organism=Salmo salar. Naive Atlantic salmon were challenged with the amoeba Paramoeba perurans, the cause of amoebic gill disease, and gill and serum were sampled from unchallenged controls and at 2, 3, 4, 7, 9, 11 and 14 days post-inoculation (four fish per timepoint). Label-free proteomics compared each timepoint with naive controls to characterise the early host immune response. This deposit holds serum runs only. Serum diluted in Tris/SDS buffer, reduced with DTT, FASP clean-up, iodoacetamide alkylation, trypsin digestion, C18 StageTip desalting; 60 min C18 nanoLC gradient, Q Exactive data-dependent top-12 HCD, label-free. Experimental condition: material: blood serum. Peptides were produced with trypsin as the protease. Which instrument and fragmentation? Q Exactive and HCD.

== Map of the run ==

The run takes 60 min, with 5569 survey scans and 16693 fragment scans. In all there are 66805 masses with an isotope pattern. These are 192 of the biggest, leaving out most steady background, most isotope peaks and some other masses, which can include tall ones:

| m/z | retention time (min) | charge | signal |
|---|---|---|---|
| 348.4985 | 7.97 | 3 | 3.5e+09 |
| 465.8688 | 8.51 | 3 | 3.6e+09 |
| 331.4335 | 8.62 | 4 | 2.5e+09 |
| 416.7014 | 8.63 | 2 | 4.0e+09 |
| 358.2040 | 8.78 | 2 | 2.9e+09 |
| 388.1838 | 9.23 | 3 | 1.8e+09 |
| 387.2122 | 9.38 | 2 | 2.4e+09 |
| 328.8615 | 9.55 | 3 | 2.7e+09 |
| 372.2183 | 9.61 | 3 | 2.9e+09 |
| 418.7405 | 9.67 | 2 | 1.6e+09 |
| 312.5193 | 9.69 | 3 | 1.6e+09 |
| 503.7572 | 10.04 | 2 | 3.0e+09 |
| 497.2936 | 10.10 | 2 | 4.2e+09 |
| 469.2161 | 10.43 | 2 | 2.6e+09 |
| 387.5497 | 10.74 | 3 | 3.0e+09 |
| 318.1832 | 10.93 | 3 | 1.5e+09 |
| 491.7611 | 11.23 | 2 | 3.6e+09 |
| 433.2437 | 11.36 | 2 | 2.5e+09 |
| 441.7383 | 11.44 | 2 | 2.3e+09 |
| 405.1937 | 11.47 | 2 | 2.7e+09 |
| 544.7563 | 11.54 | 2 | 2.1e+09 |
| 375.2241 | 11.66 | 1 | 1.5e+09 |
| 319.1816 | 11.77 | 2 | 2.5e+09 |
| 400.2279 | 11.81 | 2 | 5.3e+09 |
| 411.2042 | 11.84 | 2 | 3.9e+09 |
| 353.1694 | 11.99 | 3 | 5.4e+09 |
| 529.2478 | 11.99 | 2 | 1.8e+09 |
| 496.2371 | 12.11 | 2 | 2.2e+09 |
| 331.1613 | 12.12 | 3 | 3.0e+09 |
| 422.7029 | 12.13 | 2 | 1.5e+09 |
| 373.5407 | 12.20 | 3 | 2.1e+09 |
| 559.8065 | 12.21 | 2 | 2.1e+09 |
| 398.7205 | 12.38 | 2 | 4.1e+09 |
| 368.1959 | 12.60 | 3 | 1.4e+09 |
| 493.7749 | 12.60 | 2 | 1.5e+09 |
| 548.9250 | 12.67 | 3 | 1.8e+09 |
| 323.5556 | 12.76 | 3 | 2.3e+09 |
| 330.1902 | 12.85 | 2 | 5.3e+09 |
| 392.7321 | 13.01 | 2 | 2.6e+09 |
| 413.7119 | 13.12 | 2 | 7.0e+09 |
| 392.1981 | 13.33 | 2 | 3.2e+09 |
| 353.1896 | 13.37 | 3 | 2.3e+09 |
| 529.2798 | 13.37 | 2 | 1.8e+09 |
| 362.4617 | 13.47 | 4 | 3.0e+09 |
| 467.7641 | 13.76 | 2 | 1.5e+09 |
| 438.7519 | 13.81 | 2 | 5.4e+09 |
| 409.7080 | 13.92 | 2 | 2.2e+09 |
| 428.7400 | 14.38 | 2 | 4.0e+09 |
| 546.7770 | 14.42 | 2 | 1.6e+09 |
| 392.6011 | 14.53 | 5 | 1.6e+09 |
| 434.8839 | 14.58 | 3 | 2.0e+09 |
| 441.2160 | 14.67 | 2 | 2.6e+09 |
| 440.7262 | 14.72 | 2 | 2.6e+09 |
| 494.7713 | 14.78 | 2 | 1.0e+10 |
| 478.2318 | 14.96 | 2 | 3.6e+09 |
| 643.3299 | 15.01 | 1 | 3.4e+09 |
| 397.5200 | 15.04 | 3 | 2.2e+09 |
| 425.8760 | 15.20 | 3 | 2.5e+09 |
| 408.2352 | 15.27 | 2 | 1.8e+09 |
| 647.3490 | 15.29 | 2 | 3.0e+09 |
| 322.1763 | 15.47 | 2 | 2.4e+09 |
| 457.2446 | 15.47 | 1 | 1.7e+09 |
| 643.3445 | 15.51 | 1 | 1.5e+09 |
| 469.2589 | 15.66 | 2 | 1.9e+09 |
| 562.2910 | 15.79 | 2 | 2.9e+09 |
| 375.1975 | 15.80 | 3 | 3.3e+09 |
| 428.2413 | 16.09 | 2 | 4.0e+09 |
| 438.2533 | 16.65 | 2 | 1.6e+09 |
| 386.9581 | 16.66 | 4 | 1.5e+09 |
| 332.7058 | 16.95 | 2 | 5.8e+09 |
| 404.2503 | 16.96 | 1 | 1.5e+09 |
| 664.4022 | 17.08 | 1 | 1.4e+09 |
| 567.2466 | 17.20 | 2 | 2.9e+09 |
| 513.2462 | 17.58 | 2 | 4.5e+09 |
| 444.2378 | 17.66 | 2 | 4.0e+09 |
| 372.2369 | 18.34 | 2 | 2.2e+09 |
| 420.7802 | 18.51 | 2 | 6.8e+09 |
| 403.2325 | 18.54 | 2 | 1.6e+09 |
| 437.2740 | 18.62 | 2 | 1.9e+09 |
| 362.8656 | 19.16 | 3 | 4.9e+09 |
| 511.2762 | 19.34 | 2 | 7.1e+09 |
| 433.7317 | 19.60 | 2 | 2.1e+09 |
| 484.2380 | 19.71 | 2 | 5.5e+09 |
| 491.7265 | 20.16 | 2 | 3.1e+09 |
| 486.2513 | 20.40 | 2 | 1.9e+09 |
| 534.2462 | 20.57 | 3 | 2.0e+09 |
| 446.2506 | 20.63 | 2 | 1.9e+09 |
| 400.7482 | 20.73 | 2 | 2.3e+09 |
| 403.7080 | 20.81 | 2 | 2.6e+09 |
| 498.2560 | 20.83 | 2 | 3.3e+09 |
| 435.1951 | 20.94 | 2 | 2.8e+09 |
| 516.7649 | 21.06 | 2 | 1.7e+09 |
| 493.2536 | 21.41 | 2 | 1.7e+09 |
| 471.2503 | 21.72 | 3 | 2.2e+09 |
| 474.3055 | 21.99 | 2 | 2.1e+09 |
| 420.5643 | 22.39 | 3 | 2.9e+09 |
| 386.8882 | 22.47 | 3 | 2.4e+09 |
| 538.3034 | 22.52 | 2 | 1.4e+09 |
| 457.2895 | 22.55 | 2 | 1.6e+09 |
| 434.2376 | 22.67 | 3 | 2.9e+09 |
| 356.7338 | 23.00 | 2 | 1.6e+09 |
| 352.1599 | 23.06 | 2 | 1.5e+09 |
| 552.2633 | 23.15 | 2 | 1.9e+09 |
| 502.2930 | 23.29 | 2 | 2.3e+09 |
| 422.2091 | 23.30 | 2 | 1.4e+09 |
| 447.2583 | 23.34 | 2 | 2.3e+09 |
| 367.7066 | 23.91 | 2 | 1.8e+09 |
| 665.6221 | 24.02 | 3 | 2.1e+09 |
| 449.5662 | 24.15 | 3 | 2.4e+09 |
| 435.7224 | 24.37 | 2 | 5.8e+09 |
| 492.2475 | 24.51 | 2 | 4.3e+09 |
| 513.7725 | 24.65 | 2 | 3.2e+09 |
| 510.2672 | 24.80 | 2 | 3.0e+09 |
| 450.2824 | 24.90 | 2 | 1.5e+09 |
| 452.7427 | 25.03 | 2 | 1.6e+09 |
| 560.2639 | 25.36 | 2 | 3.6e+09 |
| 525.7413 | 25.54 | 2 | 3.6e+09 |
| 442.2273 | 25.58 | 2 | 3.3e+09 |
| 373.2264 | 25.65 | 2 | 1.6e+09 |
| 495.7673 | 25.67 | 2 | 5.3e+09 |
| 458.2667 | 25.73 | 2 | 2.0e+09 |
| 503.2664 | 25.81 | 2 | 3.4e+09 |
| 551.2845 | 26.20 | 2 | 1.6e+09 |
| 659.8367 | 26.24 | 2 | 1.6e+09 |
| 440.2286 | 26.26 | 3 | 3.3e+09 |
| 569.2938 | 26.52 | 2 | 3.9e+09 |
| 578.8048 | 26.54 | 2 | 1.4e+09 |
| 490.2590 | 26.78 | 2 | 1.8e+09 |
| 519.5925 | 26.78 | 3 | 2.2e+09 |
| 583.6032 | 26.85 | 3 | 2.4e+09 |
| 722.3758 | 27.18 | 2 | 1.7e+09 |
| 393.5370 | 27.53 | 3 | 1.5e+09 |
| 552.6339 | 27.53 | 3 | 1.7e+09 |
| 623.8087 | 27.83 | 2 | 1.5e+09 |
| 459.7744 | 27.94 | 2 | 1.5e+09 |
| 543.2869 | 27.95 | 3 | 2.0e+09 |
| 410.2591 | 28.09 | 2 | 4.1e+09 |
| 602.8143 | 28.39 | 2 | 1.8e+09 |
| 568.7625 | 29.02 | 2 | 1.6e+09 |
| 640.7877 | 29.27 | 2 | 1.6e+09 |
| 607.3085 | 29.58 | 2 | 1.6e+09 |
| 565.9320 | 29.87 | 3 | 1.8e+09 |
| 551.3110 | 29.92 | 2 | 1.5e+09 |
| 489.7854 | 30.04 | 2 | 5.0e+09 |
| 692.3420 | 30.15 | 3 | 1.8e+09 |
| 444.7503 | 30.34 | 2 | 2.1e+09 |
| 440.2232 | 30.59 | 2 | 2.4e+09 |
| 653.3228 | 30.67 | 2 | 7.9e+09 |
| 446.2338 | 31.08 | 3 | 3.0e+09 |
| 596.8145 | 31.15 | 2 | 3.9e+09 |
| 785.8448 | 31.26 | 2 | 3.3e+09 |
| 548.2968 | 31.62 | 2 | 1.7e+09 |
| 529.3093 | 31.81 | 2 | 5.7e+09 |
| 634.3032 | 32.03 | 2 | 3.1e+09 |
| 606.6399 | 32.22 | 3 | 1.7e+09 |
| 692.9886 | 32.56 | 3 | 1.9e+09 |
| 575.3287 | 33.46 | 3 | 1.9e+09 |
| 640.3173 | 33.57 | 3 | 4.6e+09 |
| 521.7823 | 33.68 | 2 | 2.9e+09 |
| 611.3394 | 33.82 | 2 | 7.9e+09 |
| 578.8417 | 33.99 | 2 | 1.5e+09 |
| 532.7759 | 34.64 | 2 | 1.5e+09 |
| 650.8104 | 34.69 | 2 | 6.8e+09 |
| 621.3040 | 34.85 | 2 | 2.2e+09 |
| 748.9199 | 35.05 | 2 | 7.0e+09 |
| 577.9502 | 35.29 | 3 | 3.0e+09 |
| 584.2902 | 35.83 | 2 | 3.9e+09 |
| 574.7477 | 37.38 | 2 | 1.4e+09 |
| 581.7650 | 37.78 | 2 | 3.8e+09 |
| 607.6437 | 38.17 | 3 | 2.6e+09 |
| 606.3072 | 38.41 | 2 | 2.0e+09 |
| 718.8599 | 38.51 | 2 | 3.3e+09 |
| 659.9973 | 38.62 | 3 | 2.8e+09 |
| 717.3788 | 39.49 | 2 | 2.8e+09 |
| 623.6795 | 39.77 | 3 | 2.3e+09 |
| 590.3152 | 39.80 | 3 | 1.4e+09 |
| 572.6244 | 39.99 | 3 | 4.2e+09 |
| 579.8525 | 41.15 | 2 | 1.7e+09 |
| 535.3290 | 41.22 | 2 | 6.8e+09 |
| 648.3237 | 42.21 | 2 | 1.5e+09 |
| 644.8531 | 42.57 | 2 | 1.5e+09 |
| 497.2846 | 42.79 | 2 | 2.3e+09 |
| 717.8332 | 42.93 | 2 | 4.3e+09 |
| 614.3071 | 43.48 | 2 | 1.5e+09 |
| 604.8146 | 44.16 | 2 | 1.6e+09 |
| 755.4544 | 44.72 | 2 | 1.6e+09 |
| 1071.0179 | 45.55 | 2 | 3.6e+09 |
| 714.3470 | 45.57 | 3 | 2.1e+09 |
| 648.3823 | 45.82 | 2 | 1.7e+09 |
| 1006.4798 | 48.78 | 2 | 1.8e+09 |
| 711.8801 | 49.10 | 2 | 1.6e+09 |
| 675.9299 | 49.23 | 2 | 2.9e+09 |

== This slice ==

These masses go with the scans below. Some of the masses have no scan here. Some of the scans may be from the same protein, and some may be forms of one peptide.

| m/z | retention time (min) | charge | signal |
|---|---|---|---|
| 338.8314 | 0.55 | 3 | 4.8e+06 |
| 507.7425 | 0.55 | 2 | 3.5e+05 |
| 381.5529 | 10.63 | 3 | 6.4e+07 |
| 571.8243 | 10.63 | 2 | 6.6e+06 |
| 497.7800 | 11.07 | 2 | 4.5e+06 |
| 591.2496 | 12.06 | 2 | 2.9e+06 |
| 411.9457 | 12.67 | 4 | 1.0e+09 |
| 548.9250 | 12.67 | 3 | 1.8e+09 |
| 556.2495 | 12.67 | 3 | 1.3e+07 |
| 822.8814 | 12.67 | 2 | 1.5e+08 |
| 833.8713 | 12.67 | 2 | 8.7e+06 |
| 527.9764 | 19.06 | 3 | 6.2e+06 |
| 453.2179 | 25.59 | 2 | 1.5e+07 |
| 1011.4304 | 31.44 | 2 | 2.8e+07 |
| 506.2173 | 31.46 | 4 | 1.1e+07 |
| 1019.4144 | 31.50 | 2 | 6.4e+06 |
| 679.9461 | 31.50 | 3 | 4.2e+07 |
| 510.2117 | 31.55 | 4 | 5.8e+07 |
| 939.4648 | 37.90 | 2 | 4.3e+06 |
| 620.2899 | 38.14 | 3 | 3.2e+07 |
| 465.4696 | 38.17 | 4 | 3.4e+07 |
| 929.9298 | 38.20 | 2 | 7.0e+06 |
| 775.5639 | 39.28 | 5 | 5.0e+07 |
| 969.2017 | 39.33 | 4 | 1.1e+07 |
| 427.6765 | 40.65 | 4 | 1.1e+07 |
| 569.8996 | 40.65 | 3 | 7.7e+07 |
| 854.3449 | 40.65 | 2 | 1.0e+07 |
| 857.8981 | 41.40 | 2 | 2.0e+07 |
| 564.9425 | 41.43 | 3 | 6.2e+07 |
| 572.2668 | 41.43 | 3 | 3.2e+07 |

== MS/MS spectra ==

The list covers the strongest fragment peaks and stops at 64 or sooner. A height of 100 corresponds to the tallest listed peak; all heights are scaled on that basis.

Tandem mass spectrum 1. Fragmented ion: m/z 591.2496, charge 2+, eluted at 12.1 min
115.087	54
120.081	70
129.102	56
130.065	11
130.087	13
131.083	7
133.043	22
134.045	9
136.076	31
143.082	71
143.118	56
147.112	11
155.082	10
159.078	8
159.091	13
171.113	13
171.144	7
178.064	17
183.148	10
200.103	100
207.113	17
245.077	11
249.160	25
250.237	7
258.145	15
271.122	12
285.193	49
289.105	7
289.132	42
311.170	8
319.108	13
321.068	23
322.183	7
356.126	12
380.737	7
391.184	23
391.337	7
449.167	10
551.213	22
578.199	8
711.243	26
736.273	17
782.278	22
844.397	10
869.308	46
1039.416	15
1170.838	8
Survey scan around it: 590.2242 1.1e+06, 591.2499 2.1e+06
Peak assignments:
- y1, 134.045
- y3, 391.184
- y4, 551.213
- y5, 711.243
- y5²⁺, 356.126
- y6, 782.278
- y7, 869.308
- y9, 1039.416
- b2, 143.082
- b3, 200.103
- y2-H2O, 245.077
- a2, 115.087
- internal-GLS, 258.145
- internal-SAC(cam), 319.108
- internal-C(cam)C(cam)K, 449.167
- Imm-C(cam), 133.043
Interpretation: AAGLSAC(cam)C(cam)KED
Posterior probability: 0.99
Also possible: none
Protein: Albumin 2 (alb2, Q03156) (or a close relative)

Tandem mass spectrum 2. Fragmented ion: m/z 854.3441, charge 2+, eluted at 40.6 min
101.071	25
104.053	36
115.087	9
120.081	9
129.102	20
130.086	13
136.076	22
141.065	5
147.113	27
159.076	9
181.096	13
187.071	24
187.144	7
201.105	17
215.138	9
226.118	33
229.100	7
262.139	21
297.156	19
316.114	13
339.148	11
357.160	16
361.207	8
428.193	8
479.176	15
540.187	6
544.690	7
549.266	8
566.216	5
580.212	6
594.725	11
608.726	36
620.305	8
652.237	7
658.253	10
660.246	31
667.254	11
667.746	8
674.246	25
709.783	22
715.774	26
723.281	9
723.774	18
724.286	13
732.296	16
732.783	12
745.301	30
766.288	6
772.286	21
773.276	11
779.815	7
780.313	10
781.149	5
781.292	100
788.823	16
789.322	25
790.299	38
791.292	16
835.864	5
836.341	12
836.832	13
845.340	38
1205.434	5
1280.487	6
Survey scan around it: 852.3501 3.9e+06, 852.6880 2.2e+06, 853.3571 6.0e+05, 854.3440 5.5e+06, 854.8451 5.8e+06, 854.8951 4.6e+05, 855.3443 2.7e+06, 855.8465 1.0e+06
Peak assignments:
- y1, 147.113
- y2, 262.139
- y3, 361.207
- y5, 549.266
- y6, 620.305
- y11, 1280.487
- y14²⁺, 788.823
- b2, 229.100
- b3, 357.160
- b4, 428.193
- y1-H2O, 129.102
- y1-NH3, 130.086
- y12-H2O²⁺, 667.254
- y12-NH3²⁺, 667.746
- y14-H2O²⁺, 779.815
- y14-NH3²⁺, 780.313
- b3-H2O, 339.148
- a2, 201.105
- parent-H2O²⁺, 845.340
- internal-PQA, 297.156
- Imm-Q, 101.071
- Imm-M, 104.053
- Imm-F, 120.081
- y14²⁺ 13C, 789.322
Interpretation: MPQASFQEMAGMVDK with a calcium ion in place of two protons (+37.947 Da) (unlocalised)
Posterior probability: 0.90
Also possible: none
Protein: Albumin 2 (alb2, Q03156)

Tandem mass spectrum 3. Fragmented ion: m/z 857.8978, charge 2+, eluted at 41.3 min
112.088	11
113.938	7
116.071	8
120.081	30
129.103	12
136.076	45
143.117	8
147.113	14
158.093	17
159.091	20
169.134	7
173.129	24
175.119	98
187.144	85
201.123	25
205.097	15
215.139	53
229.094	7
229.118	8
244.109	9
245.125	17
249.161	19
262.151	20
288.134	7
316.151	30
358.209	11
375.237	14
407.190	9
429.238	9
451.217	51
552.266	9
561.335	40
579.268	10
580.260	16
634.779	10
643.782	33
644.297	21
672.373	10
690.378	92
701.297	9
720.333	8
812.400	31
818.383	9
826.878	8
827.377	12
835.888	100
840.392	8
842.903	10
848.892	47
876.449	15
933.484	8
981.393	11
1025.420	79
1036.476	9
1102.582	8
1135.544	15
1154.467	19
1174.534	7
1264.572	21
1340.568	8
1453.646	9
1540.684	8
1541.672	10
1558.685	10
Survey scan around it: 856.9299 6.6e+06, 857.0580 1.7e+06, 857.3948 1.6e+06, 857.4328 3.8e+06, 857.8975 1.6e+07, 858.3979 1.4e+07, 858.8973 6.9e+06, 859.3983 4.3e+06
Peak assignments:
- y1, 175.119
- y2, 262.151
- y3, 375.237
- y5, 561.335
- y6, 690.378
- y8, 876.449
- y9, 1036.476
- y10, 1135.544
- y12²⁺, 701.297
- b2, 215.139
- b4, 451.217
- b5, 580.260
- b9, 1025.420
- b10, 1154.467
- b12, 1340.568
- b13, 1453.646
- b14, 1540.684
- y1-NH3, 158.093
- y2-NH3, 245.125
- y3-NH3, 358.209
- y6-H2O, 672.373
- a2, 187.144
- a5, 552.266
- parent-H2O²⁺, 848.892
- internal-LS-CO, 173.129
- internal-LS, 201.123
- internal-EV, 229.118
- internal-ESV, 316.151
- internal-ESVL, 429.238
- Imm-R-NH3, 112.088
Interpretation: TLVDEVC(cam)ADESVLSR plus a sodium ion in place of a proton (+21.982 Da), site not determined
Posterior probability: 0.90
Also possible: none
Protein: Albumin 2 (alb2, Q03156) (or a close relative)

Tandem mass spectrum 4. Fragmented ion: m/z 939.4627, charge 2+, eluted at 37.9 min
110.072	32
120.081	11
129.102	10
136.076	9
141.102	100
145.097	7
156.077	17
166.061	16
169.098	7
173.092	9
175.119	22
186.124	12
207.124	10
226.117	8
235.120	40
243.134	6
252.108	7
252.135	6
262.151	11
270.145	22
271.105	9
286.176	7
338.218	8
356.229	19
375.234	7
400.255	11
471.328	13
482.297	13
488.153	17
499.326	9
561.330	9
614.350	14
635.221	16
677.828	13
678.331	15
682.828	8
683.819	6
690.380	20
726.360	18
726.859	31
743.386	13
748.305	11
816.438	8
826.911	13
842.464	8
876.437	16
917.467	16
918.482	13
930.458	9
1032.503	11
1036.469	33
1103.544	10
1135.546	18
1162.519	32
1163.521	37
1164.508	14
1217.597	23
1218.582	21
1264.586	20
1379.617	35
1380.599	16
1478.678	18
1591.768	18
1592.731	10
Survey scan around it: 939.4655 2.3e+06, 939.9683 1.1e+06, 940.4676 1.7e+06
Against scan 3, the neutral mass is about 163.13 Da heavier. Shared peaks include scan 3's y1, y2, y3, y5, y6, y8, y9 and y10. Moved by the same mass: that scan's b4 to 614.350 (b5 here), b5 to 743.386 (b6 here).
Peak assignments:
- y1, 175.119
- y2, 262.151
- y3, 375.234
- y5, 561.330
- y6, 690.380
- y8, 876.437
- y9, 1036.469
- y10, 1135.546
- y11, 1264.586
- y12, 1379.617
- y13, 1478.678
- y14, 1591.768
- b3, 400.255
- b4, 499.326
- b5, 614.350
- b6, 743.386
- b7, 842.464
- b2-NH3, 270.145
- b4-NH3, 482.297
- b6-NH3, 726.360
- a4, 471.328
- parent-H2O²⁺, 930.458
Interpretation: K(cam)TLVDEVC(cam)ADESVLSR
Posterior probability: 0.55
Also possible: (cam)-KTLVDEVC(cam)ADESVLSR, probability 0.35
Too few site-determining ions to place the modification firmly.
Protein: Albumin 2 (alb2, Q03156) (or a close relative)

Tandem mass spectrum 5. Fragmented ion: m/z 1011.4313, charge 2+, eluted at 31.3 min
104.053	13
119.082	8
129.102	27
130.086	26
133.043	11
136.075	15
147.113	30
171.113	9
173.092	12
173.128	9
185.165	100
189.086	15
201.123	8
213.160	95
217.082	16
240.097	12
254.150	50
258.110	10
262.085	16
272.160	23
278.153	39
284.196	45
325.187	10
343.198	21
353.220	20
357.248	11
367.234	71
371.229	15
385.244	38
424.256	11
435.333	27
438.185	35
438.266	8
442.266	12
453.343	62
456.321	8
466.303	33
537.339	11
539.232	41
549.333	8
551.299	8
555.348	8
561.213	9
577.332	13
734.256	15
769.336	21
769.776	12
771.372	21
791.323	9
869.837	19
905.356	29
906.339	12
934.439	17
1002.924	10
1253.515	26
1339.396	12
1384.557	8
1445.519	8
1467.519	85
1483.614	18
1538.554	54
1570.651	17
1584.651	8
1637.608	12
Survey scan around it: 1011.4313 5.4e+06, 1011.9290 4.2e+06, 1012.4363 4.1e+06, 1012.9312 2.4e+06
Peak assignments:
- y1, 147.113
- y2, 278.153
- y3, 438.185
- y4, 539.232
- y6, 769.336
- y7, 906.339
- y12, 1467.519
- y12²⁺, 734.256
- y13, 1538.554
- y13²⁺, 769.776
- y14, 1637.608
- y15²⁺, 869.837
- y16²⁺, 905.356
- b2, 213.160
- b3, 284.196
- b4, 385.244
- b6, 555.348
- b12, 1253.515
- b13, 1384.557
- b14, 1483.614
- b15, 1584.651
- y1-H2O, 129.102
- y1-NH3, 130.086
- b4-H2O, 367.234
- b5-H2O, 466.303
- b6-H2O, 537.339
- a2, 185.165
- a4, 357.248
- parent-NH3²⁺, 1002.924
- internal-VA, 171.113
- internal-AT, 173.092
- internal-TV-CO, 173.128
- internal-TV, 201.123
- internal-VAT-H2O, 254.150
- internal-TC(cam), 262.085
- internal-VAT, 272.160
- internal-ATVA, 343.198
- internal-VATV, 371.229
- Imm-M, 104.053
- Imm-C(cam), 133.043
Interpretation: IVATVAPC(cam)C(cam)SGDMVTC(cam)MK, carrying a sodium ion in place of a proton (+21.982 Da) at an undetermined site
Posterior probability: 0.90
Also possible: none
Protein: Albumin 2 (alb2, Q03156) (or a close relative)

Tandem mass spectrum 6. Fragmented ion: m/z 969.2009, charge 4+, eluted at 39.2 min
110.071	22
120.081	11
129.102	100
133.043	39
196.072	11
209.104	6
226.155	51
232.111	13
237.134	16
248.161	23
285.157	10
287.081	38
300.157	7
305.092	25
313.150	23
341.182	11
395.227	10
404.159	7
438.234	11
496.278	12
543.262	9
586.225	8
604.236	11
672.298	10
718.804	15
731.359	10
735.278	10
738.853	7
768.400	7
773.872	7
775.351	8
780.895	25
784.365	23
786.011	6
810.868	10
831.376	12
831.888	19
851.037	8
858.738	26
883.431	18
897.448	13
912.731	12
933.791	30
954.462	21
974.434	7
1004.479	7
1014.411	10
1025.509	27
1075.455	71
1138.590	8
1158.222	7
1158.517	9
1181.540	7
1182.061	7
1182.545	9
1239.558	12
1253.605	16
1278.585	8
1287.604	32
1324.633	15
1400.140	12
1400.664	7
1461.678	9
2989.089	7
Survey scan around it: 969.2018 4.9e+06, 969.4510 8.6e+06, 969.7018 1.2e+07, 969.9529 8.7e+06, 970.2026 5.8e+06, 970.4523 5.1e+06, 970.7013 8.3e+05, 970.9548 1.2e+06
Peak assignments:
- y2, 248.161
- y3, 395.227
- y4, 496.278
- y6, 784.365
- y7, 883.431
- y8, 954.462
- y9, 1025.509
- y10, 1138.590
- y11, 1253.605
- y12, 1324.633
- y13²⁺, 731.359
- y14²⁺, 780.895
- y21²⁺, 1181.540
- y23²⁺, 1287.604
- y23³⁺, 858.738
- y25³⁺, 933.791
- y27³⁺, 1004.479
- b3, 305.092
- b4, 404.159
- b6, 604.236
- b7, 735.278
- b10, 1075.455
- b25³⁺, 912.731
- y1-H2O, 129.102
- y23-H2O²⁺, 1278.585
- b3-H2O, 287.081
- b6-H2O, 586.225
- internal-HA, 209.104
- internal-KP, 226.155
- internal-VH, 237.134
- internal-VEA, 300.157
- internal-KPD, 341.182
- internal-KPDP, 438.234
- Imm-H, 110.071
- Imm-F, 120.081
- Imm-C(cam), 133.043
Interpretation: GSC(cam)VEAMKPDPKPDGLSEHYDVHADIAAVC(cam)QTFTK
Posterior probability: 0.99
Also possible: none
Protein: Albumin 2 (alb2, Q03156)

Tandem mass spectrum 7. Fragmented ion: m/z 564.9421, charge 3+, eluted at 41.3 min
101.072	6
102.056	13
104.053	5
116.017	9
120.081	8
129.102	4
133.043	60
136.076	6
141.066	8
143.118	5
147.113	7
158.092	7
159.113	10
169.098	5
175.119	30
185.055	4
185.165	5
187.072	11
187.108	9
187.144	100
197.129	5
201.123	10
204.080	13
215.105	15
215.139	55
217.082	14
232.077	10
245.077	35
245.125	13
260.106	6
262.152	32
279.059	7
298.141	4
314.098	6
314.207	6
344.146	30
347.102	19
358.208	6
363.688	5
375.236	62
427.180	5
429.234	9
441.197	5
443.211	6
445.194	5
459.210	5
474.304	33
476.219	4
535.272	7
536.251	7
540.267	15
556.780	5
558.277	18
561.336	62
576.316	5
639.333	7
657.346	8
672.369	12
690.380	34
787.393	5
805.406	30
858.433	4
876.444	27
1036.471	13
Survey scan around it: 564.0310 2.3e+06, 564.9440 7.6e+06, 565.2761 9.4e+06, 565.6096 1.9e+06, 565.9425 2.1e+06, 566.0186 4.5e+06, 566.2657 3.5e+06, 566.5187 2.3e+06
Against scan 3, the neutral mass is about 21.98 Da lighter. Recurring here: that scan's b2, y1, y2, y3, y5, y6, y8 and y9. Shifted by that mass: that scan's b4 to 429.234, b5 to 558.277.
Peak assignments:
- y1, 175.119
- y2, 262.152
- y3, 375.236
- y4, 474.304
- y5, 561.336
- y6, 690.380
- y7, 805.406
- y8, 876.444
- y9, 1036.471
- b2, 215.139
- b3, 314.207
- b4, 429.234
- b5, 558.277
- b6, 657.346
- y1-NH3, 158.092
- y2-NH3, 245.125
- y3-NH3, 358.208
- y6-H2O, 672.369
- y7-H2O, 787.393
- y8-H2O, 858.433
- b2-H2O, 197.129
- b5-H2O, 540.267
- b6-H2O, 639.333
- a2, 187.144
- internal-SV-CO, 159.113
- internal-SV-H2O, 169.098
- internal-AD, 187.072
- internal-SV, 187.108
- internal-LS, 201.123
- internal-C(cam)A-CO, 204.080
- internal-VD, 215.105
- internal-ES, 217.082
- internal-C(cam)A, 232.077
- internal-DE, 245.077
- internal-VC(cam), 260.106
- internal-VDE, 344.146
- internal-C(cam)AD, 347.102
- internal-VDEV, 443.211
- Imm-E, 102.056
- Imm-C(cam), 133.043
Interpretation: TLVDEVC(cam)ADESVLSR
Posterior probability: 0.99
Also possible: none
Protein: Albumin 2 (alb2, Q03156) (or a close relative)

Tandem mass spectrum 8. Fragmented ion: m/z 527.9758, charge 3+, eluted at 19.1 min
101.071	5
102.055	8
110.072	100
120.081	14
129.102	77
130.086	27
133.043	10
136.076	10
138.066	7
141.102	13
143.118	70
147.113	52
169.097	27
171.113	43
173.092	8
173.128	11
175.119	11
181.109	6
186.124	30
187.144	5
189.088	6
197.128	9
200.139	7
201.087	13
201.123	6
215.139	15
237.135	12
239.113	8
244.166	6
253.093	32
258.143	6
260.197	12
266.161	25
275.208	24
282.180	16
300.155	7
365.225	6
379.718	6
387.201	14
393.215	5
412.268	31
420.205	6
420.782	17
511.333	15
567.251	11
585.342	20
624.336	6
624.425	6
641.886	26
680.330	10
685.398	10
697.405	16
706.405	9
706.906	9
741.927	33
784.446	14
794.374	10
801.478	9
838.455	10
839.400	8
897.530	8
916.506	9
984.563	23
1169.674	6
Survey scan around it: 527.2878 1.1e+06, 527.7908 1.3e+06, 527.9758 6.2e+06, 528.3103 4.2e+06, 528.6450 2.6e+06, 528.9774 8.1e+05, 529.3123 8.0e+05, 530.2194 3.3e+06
Peak assignments:
- y1, 147.113
- y2, 275.208
- y3, 412.268
- y4, 511.333
- y5, 624.425
- y6, 784.446
- y7, 897.530
- y8, 984.563
- y9, 1169.674
- y9²⁺, 585.342
- y10²⁺, 641.886
- y11²⁺, 706.405
- y12²⁺, 741.927
- b2, 171.113
- b3, 300.155
- b6, 685.398
- y1-H2O, 129.102
- y1-NH3, 130.086
- y11-H2O²⁺, 697.405
- a2, 143.118
- internal-AE-CO, 173.092
- internal-SL-CO, 173.128
- internal-AE, 201.087
- internal-SL, 201.123
- internal-VH, 237.135
- internal-HK, 266.161
- Imm-E, 102.055
- Imm-H, 110.072
- Imm-C(cam), 133.043
- y11²⁺ 13C, 706.906
Interpretation: VAELK(cam)SLC(cam)IVHKK
Posterior probability: 0.90
Also possible: none
Protein: Albumin 2 (alb2, Q03156)

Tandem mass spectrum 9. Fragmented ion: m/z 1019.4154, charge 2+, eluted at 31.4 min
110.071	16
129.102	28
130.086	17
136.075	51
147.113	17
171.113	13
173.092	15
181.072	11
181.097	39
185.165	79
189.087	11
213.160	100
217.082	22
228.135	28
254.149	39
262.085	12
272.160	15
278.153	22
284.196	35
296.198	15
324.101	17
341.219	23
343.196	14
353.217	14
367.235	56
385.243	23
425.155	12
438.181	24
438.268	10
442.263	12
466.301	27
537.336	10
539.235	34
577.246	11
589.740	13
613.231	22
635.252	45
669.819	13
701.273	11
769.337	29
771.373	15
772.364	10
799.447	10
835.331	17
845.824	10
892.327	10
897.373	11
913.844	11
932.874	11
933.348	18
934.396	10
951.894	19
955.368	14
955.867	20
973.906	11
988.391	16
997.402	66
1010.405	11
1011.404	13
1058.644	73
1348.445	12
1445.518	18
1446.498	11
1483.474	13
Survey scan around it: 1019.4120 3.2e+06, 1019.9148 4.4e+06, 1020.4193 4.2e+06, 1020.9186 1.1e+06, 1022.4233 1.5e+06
Compared with scan 5, the neutral mass is about 15.97 Da heavier. The peaks in common include that scan's b2, b3, b4, y1, y2, y3, y4 and y6. Moved by the same mass: scan 5's y12 to 1483.474.
Peak assignments:
- y1, 147.113
- y2, 278.153
- y3, 438.181
- y4, 539.235
- y6, 769.337
- y12, 1483.474
- b2, 213.160
- b3, 284.196
- b4, 385.243
- y1-H2O, 129.102
- y1-NH3, 130.086
- b4-H2O, 367.235
- b5-H2O, 466.301
- b6-H2O, 537.336
- a2, 185.165
- parent-H2O²⁺, 1010.405
- internal-VAT-H2O, 254.149
- internal-VAT, 272.160
- internal-ATVA, 343.196
Interpretation: IVATVAPC(cam)C(cam)SGDMVTC(cam)MK, carrying a calcium ion in place of two protons (+37.947 Da) at an undetermined site
Posterior probability: 0.90
Also possible: none
Protein: Albumin 2 (alb2, Q03156) (or a close relative)

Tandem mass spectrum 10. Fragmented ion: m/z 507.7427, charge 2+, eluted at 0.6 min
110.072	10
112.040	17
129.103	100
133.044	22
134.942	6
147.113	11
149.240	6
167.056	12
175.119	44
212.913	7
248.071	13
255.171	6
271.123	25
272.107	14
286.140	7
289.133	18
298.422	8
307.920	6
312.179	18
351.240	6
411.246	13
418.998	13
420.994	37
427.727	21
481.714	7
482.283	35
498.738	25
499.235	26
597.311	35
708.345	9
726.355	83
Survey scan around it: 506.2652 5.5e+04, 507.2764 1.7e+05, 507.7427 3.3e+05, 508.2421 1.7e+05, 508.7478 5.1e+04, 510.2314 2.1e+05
Peak assignments:
- y1, 175.119
- y2, 312.179
- y3, 411.246
- y4, 482.283
- y5, 597.311
- y6, 726.355
- y7²⁺, 427.727
- b2, 289.133
- y6-H2O, 708.345
- b2-H2O, 271.123
- b2-NH3, 272.107
- a1, 133.044
- parent-H2O²⁺, 498.738
- parent-NH3²⁺, 499.235
- internal-DAV, 286.140
- Imm-H, 110.072
Interpretation: C(cam)KEDAVHR
Posterior probability: 0.99
Also possible: none
Protein: Albumin 2 (alb2, Q03156) (or a close relative)

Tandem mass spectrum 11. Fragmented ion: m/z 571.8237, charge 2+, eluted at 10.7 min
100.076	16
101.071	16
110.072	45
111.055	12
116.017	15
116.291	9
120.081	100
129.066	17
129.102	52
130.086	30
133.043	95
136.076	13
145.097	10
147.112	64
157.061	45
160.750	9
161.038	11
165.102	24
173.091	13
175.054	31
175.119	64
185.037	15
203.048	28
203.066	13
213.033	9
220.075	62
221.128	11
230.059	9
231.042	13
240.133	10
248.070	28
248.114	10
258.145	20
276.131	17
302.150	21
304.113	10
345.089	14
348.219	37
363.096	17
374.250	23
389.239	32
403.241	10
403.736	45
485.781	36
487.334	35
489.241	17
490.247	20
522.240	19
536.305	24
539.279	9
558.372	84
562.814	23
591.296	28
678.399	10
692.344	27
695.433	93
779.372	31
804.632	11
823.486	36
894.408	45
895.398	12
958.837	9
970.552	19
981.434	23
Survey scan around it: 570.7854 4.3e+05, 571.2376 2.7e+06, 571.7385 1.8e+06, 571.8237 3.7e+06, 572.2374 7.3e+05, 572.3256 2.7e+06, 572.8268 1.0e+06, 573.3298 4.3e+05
Peak assignments:
- y1, 175.119
- y3, 374.250
- y4, 487.334
- y5, 558.372
- y6, 695.433
- y6²⁺, 348.219
- y7, 823.486
- y8, 970.552
- y8²⁺, 485.781
- y9²⁺, 536.305
- b2, 173.091
- y6-NH3, 678.399
- y7-NH3²⁺, 403.736
- b3-H2O, 302.150
- a2, 145.097
- parent-H2O²⁺, 562.814
- internal-FQ, 276.131
- Imm-Q, 101.071
- Imm-H, 110.072
- Imm-F, 120.081
Interpretation: ATFQHAIAKR
Posterior probability: 0.99
Also possible: none
Protein: Albumin 2 (alb2, Q03156)
Likely co-fragmented peptide: C(cam)SDSTSDLEK, charge 2, m/z 571.24; its peaks: y1 147.112, b2 248.070, b3 363.096, y3 389.239, y5 591.296, y6 692.344, y7 779.372, y8 894.408, y9 981.434

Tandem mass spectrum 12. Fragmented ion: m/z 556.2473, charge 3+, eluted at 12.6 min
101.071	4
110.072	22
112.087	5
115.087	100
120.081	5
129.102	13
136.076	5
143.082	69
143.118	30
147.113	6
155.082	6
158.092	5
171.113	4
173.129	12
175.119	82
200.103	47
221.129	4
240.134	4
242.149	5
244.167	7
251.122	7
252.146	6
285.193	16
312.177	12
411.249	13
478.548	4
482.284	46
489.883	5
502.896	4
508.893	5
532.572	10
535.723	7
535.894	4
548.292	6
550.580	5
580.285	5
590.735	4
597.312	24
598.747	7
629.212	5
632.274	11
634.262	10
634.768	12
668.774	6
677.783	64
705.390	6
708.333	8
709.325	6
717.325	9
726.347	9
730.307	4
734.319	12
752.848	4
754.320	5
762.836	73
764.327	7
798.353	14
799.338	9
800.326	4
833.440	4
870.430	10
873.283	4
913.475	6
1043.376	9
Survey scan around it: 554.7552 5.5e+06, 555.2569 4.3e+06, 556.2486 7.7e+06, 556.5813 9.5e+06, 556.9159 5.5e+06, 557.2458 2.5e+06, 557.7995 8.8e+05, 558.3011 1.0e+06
Against scan 1, the neutral mass is about 485.24 Da heavier. Shared peaks include scan 1's b2 and b3. Shifted by that mass, divided by the ion's charge: scan 1's y5²⁺ to 598.747 (y9²⁺ here).
Peak assignments:
- y1, 175.119
- y2, 312.177
- y3, 411.249
- y4, 482.284
- y5, 597.312
- y9²⁺, 598.747
- y10²⁺, 634.262
- y11²⁺, 677.783
- y12²⁺, 734.319
- y12³⁺, 489.883
- y13²⁺, 762.836
- y13³⁺, 508.893
- y14²⁺, 798.353
- y14³⁺, 532.572
- b2, 143.082
- b3, 200.103
- b10²⁺, 535.723
- y1-NH3, 158.092
- y5-NH3, 580.285
- y11-H2O²⁺, 668.774
- y13-NH3²⁺, 754.320
- a2, 115.087
- parent-NH3³⁺, 550.580
- internal-GL-CO, 143.118
- internal-GL, 171.113
- internal-AGL, 242.149
- Imm-H, 110.072
- Imm-R-NH3, 112.087
- y10²⁺ 13C, 634.768
Interpretation: AAGLSAC(cam)C(cam)KEDAVHR plus a sodium ion in place of a proton (+21.982 Da), site not determined
Posterior probability: 0.90
Also possible: none
Protein: Albumin 2 (alb2, Q03156) (or a close relative)

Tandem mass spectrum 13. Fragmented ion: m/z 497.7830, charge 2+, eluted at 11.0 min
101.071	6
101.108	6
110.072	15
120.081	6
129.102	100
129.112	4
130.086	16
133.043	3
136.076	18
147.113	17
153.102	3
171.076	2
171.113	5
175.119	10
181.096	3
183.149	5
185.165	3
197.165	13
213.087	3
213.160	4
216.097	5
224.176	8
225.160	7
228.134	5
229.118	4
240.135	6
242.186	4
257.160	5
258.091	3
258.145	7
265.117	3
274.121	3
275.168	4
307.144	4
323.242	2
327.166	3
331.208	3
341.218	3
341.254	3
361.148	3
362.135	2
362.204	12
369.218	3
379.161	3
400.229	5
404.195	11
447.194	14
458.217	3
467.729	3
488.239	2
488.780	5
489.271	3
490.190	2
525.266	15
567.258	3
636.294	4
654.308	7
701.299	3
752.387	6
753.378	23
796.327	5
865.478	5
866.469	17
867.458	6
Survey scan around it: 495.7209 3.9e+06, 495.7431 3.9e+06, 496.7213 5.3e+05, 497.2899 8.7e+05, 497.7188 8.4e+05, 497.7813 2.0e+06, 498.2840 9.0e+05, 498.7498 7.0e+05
Peak assignments:
- y1, 147.113
- y2, 275.168
- y3, 362.204
- y4, 525.266
- y5, 654.308
- y6, 753.378
- y7, 866.469
- b2, 242.186
- b3, 341.254
- y1-H2O, 129.102
- y1-NH3, 130.086
- y2-H2O, 257.160
- y2-NH3, 258.145
- y5-H2O, 636.294
- b2-H2O, 224.176
- b2-NH3, 225.160
- b3-H2O, 323.242
- a1, 101.108
- parent-H2O²⁺, 488.780
- parent-NH3²⁺, 489.271
- internal-YSQ-H2O, 361.148
- internal-YSQ, 379.161
- Imm-Q, 101.071
- Imm-Y, 136.076
Interpretation: KLVQ(deam)YSQK
Posterior probability: 0.99
Also possible: none
Protein: Albumin 2 (alb2, Q03156) (or a close relative)

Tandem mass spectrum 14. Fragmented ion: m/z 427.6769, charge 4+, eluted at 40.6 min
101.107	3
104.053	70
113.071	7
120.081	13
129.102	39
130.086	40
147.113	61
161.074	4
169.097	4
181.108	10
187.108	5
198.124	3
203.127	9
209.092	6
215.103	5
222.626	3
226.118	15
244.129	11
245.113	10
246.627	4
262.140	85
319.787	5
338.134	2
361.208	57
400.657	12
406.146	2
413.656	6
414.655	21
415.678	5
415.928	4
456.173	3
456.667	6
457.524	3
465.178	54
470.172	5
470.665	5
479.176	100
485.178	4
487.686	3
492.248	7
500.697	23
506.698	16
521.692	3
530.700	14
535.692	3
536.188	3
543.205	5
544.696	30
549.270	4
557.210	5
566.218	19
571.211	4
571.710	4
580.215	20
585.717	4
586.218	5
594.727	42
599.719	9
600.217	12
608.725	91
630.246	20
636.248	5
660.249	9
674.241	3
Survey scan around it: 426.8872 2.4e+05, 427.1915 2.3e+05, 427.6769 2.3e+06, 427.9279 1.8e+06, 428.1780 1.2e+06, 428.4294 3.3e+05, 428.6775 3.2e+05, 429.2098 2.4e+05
Peak assignments:
- y1, 147.113
- y2, 262.140
- y3, 361.208
- y3²⁺, 181.108
- y4, 492.248
- y4²⁺, 246.627
- y5, 549.270
- y1-H2O, 129.102
- y1-NH3, 130.086
- y2-H2O, 244.129
- y2-NH3, 245.113
- Imm-K, 101.107
- Imm-M, 104.053
- Imm-F, 120.081
Interpretation: MPQASFQEMAGMVDK, carrying a calcium ion in place of two protons (+37.947 Da) at an undetermined site
Posterior probability: 0.40
Also possible: none
Protein: Albumin 2 (alb2, Q03156), if the peptide is right

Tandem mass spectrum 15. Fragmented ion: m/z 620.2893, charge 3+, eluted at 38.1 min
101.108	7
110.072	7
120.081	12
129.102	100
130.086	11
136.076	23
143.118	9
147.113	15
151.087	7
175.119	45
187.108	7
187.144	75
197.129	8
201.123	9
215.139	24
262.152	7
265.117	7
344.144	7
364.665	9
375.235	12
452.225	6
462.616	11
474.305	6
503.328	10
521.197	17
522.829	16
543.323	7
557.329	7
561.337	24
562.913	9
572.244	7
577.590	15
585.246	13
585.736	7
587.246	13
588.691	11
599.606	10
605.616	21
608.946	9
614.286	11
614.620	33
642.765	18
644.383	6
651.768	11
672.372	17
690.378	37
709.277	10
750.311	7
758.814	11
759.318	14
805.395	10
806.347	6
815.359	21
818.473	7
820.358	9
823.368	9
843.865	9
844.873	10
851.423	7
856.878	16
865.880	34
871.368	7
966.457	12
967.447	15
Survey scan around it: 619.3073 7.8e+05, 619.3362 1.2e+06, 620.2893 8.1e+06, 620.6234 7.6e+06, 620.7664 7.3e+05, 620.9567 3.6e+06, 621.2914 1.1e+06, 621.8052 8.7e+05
Relative to scan 7, the neutral mass is about 166.04 Da heavier. Recurring here: that scan's y1, y2, y3, y4, y5, y6 and y7.
Peak assignments:
- y1, 175.119
- y2, 262.152
- y3, 375.235
- y4, 474.305
- y5, 561.337
- y6, 690.378
- y7, 805.395
- y11²⁺, 651.768
- y12²⁺, 709.277
- y13²⁺, 758.814
- y14²⁺, 815.359
- y15²⁺, 865.880
- y15³⁺, 577.590
- b5, 557.329
- b10²⁺, 585.246
- y5-H2O, 543.323
- y6-H2O, 672.372
- y11-H2O²⁺, 642.765
- y13-NH3²⁺, 750.311
- y15-H2O²⁺, 856.878
- a1, 101.108
- parent-H2O³⁺, 614.286
- parent-NH3³⁺, 614.620
- y13²⁺ 13C, 759.318
Interpretation: KTLVDEVC(cam)ADESVLSR + a calcium ion in place of two protons (+37.947 Da) (site open)
Posterior probability: 0.90
Also possible: none
Protein: Albumin 2 (alb2, Q03156) (or a close relative)

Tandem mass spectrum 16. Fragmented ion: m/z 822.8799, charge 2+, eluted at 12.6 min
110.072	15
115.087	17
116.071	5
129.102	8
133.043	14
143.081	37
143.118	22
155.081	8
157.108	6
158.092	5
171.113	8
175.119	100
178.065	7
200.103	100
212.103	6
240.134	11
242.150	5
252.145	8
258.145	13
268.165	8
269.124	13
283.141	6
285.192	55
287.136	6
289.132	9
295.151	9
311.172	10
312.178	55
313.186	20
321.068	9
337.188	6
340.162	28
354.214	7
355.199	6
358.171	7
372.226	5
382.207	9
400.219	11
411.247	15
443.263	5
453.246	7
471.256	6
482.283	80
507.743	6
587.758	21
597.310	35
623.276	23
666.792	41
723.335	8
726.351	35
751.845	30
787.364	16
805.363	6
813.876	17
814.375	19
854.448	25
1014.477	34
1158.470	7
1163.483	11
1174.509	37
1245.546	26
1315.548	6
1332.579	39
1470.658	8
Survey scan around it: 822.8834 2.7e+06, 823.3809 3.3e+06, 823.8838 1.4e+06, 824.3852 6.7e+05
Relative to scan 12, this peptide measures about 21.97 Da lighter. The peaks in common include that scan's b2, b3, y1, y2, y3, y4 and y5. Shifted by that mass, divided by the ion's charge: that scan's y9²⁺ to 587.758, y10²⁺ to 623.276, y11²⁺ to 666.792, y12²⁺ to 723.335, y13²⁺ to 751.845.
Peak assignments:
- y1, 175.119
- y2, 312.178
- y3, 411.247
- y4, 482.283
- y5, 597.310
- y6, 726.351
- y7, 854.448
- y8, 1014.477
- y8²⁺, 507.743
- y9, 1174.509
- y9²⁺, 587.758
- y10, 1245.546
- y10²⁺, 623.276
- y11, 1332.579
- y11²⁺, 666.792
- y12²⁺, 723.335
- y13²⁺, 751.845
- y14²⁺, 787.364
- b2, 143.081
- b3, 200.103
- b4, 313.186
- b5, 400.219
- b6, 471.256
- b11, 1163.483
- b14, 1470.658
- y1-H2O, 157.108
- y1-NH3, 158.092
- y2-NH3, 295.151
- y11-NH3, 1315.548
- b5-H2O, 382.207
- b6-H2O, 453.246
- a2, 115.087
- a4, 285.192
- a5, 372.226
- a6, 443.263
- parent-H2O²⁺, 813.876
- parent-NH3²⁺, 814.375
- internal-GL-CO, 143.118
- internal-GL, 171.113
- internal-KE-H2O, 240.134
- internal-AGL, 242.150
- internal-KE, 258.145
- internal-C(cam)K, 289.132
- internal-C(cam)C(cam), 321.068
- Imm-H, 110.072
- Imm-C(cam), 133.043
Interpretation: AAGLSAC(cam)C(cam)KEDAVHR
Posterior probability: 0.99
Also possible: none
Protein: Albumin 2 (alb2, Q03156) (or a close relative)

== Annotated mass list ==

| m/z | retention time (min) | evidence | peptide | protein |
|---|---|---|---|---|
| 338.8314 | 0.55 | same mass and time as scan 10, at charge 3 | C(cam)KEDAVHR | alb2 (or a close relative) |
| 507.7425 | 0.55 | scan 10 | C(cam)KEDAVHR | alb2 (or a close relative) |
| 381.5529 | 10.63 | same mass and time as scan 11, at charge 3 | ATFQHAIAKR | alb2 |
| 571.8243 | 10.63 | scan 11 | ATFQHAIAKR | alb2 |
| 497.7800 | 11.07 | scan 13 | KLVQ(deam)YSQK | alb2 (or a close relative) |
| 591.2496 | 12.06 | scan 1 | AAGLSAC(cam)C(cam)KED | alb2 (or a close relative) |
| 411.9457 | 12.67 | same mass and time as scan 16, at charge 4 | AAGLSAC(cam)C(cam)KEDAVHR | alb2 (or a close relative) |
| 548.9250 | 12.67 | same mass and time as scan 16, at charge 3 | AAGLSAC(cam)C(cam)KEDAVHR | alb2 (or a close relative) |
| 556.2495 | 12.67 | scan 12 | AAGLSAC(cam)C(cam)KEDAVHR plus a sodium ion in place of a proton (+21.982 Da), site not determined | alb2 (or a close relative) |
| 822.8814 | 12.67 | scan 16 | AAGLSAC(cam)C(cam)KEDAVHR | alb2 (or a close relative) |
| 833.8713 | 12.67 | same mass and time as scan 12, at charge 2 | AAGLSAC(cam)C(cam)KEDAVHR, carrying a sodium ion in place of a proton (+21.982 Da) at an undetermined site | alb2 (or a close relative) |
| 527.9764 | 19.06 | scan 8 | VAELK(cam)SLC(cam)IVHKK | alb2 |
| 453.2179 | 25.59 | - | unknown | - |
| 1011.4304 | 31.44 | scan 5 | IVATVAPC(cam)C(cam)SGDMVTC(cam)MK and a sodium ion in place of a proton (+21.982 Da), position not fixed by the fragments | alb2 (or a close relative) |
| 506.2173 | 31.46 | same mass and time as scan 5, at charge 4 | IVATVAPC(cam)C(cam)SGDMVTC(cam)MK, carrying a sodium ion in place of a proton (+21.982 Da) at an undetermined site | alb2 (or a close relative) |
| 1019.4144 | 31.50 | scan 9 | IVATVAPC(cam)C(cam)SGDMVTC(cam)MK, carrying a calcium ion in place of two protons (+37.947 Da) at an undetermined site | alb2 (or a close relative) |
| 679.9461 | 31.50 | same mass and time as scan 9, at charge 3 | IVATVAPC(cam)C(cam)SGDMVTC(cam)MK, carrying a calcium ion in place of two protons (+37.947 Da) at an undetermined site | alb2 (or a close relative) |
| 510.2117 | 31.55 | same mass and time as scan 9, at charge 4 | IVATVAPC(cam)C(cam)SGDMVTC(cam)MK plus a calcium ion in place of two protons (+37.947 Da), site not determined | alb2 (or a close relative) |
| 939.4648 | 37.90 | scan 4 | K(cam)TLVDEVC(cam)ADESVLSR (site uncertain) | alb2 (or a close relative) |
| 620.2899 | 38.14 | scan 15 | KTLVDEVC(cam)ADESVLSR plus a calcium ion in place of two protons (+37.947 Da), site not determined | alb2 (or a close relative) |
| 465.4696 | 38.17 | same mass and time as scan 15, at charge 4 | KTLVDEVC(cam)ADESVLSR with a calcium ion in place of two protons (+37.947 Da) (unlocalised) | alb2 (or a close relative) |
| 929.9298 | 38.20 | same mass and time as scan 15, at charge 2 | KTLVDEVC(cam)ADESVLSR with a calcium ion in place of two protons (+37.947 Da) (unlocalised) | alb2 (or a close relative) |
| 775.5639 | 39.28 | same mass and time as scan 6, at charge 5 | GSC(cam)VEAMKPDPKPDGLSEHYDVHADIAAVC(cam)QTFTK | alb2 |
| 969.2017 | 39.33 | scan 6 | GSC(cam)VEAMKPDPKPDGLSEHYDVHADIAAVC(cam)QTFTK | alb2 |
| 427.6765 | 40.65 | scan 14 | MPQASFQEMAGMVDK with a calcium ion in place of two protons (+37.947 Da); the site is not settled (only a guess) | alb2, if the peptide is right |
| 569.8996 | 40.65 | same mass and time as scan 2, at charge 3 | MPQASFQEMAGMVDK + a calcium ion in place of two protons (+37.947 Da) (site open) | alb2 |
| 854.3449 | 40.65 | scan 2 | MPQASFQEMAGMVDK and a calcium ion in place of two protons (+37.947 Da), position not fixed by the fragments | alb2 |
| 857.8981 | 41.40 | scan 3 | TLVDEVC(cam)ADESVLSR with a sodium ion in place of a proton (+21.982 Da); the site is not settled | alb2 (or a close relative) |
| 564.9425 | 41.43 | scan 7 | TLVDEVC(cam)ADESVLSR | alb2 (or a close relative) |
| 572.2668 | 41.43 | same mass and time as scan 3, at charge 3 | TLVDEVC(cam)ADESVLSR, carrying a sodium ion in place of a proton (+21.982 Da) at an undetermined site | alb2 (or a close relative) |

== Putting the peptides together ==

- Scans 1, 2, 3, 4, 5, 6, 7, 8, 9, 10, 11, 12, 13, 15 and 16: 11 peptides of Albumin 2 (alb2, Q03156). These scans cover residues 201-223, 233-273 and 276-341 of its 608 residues. 7 of the peptides could also come from a close relative. Scan 14 may belong here too.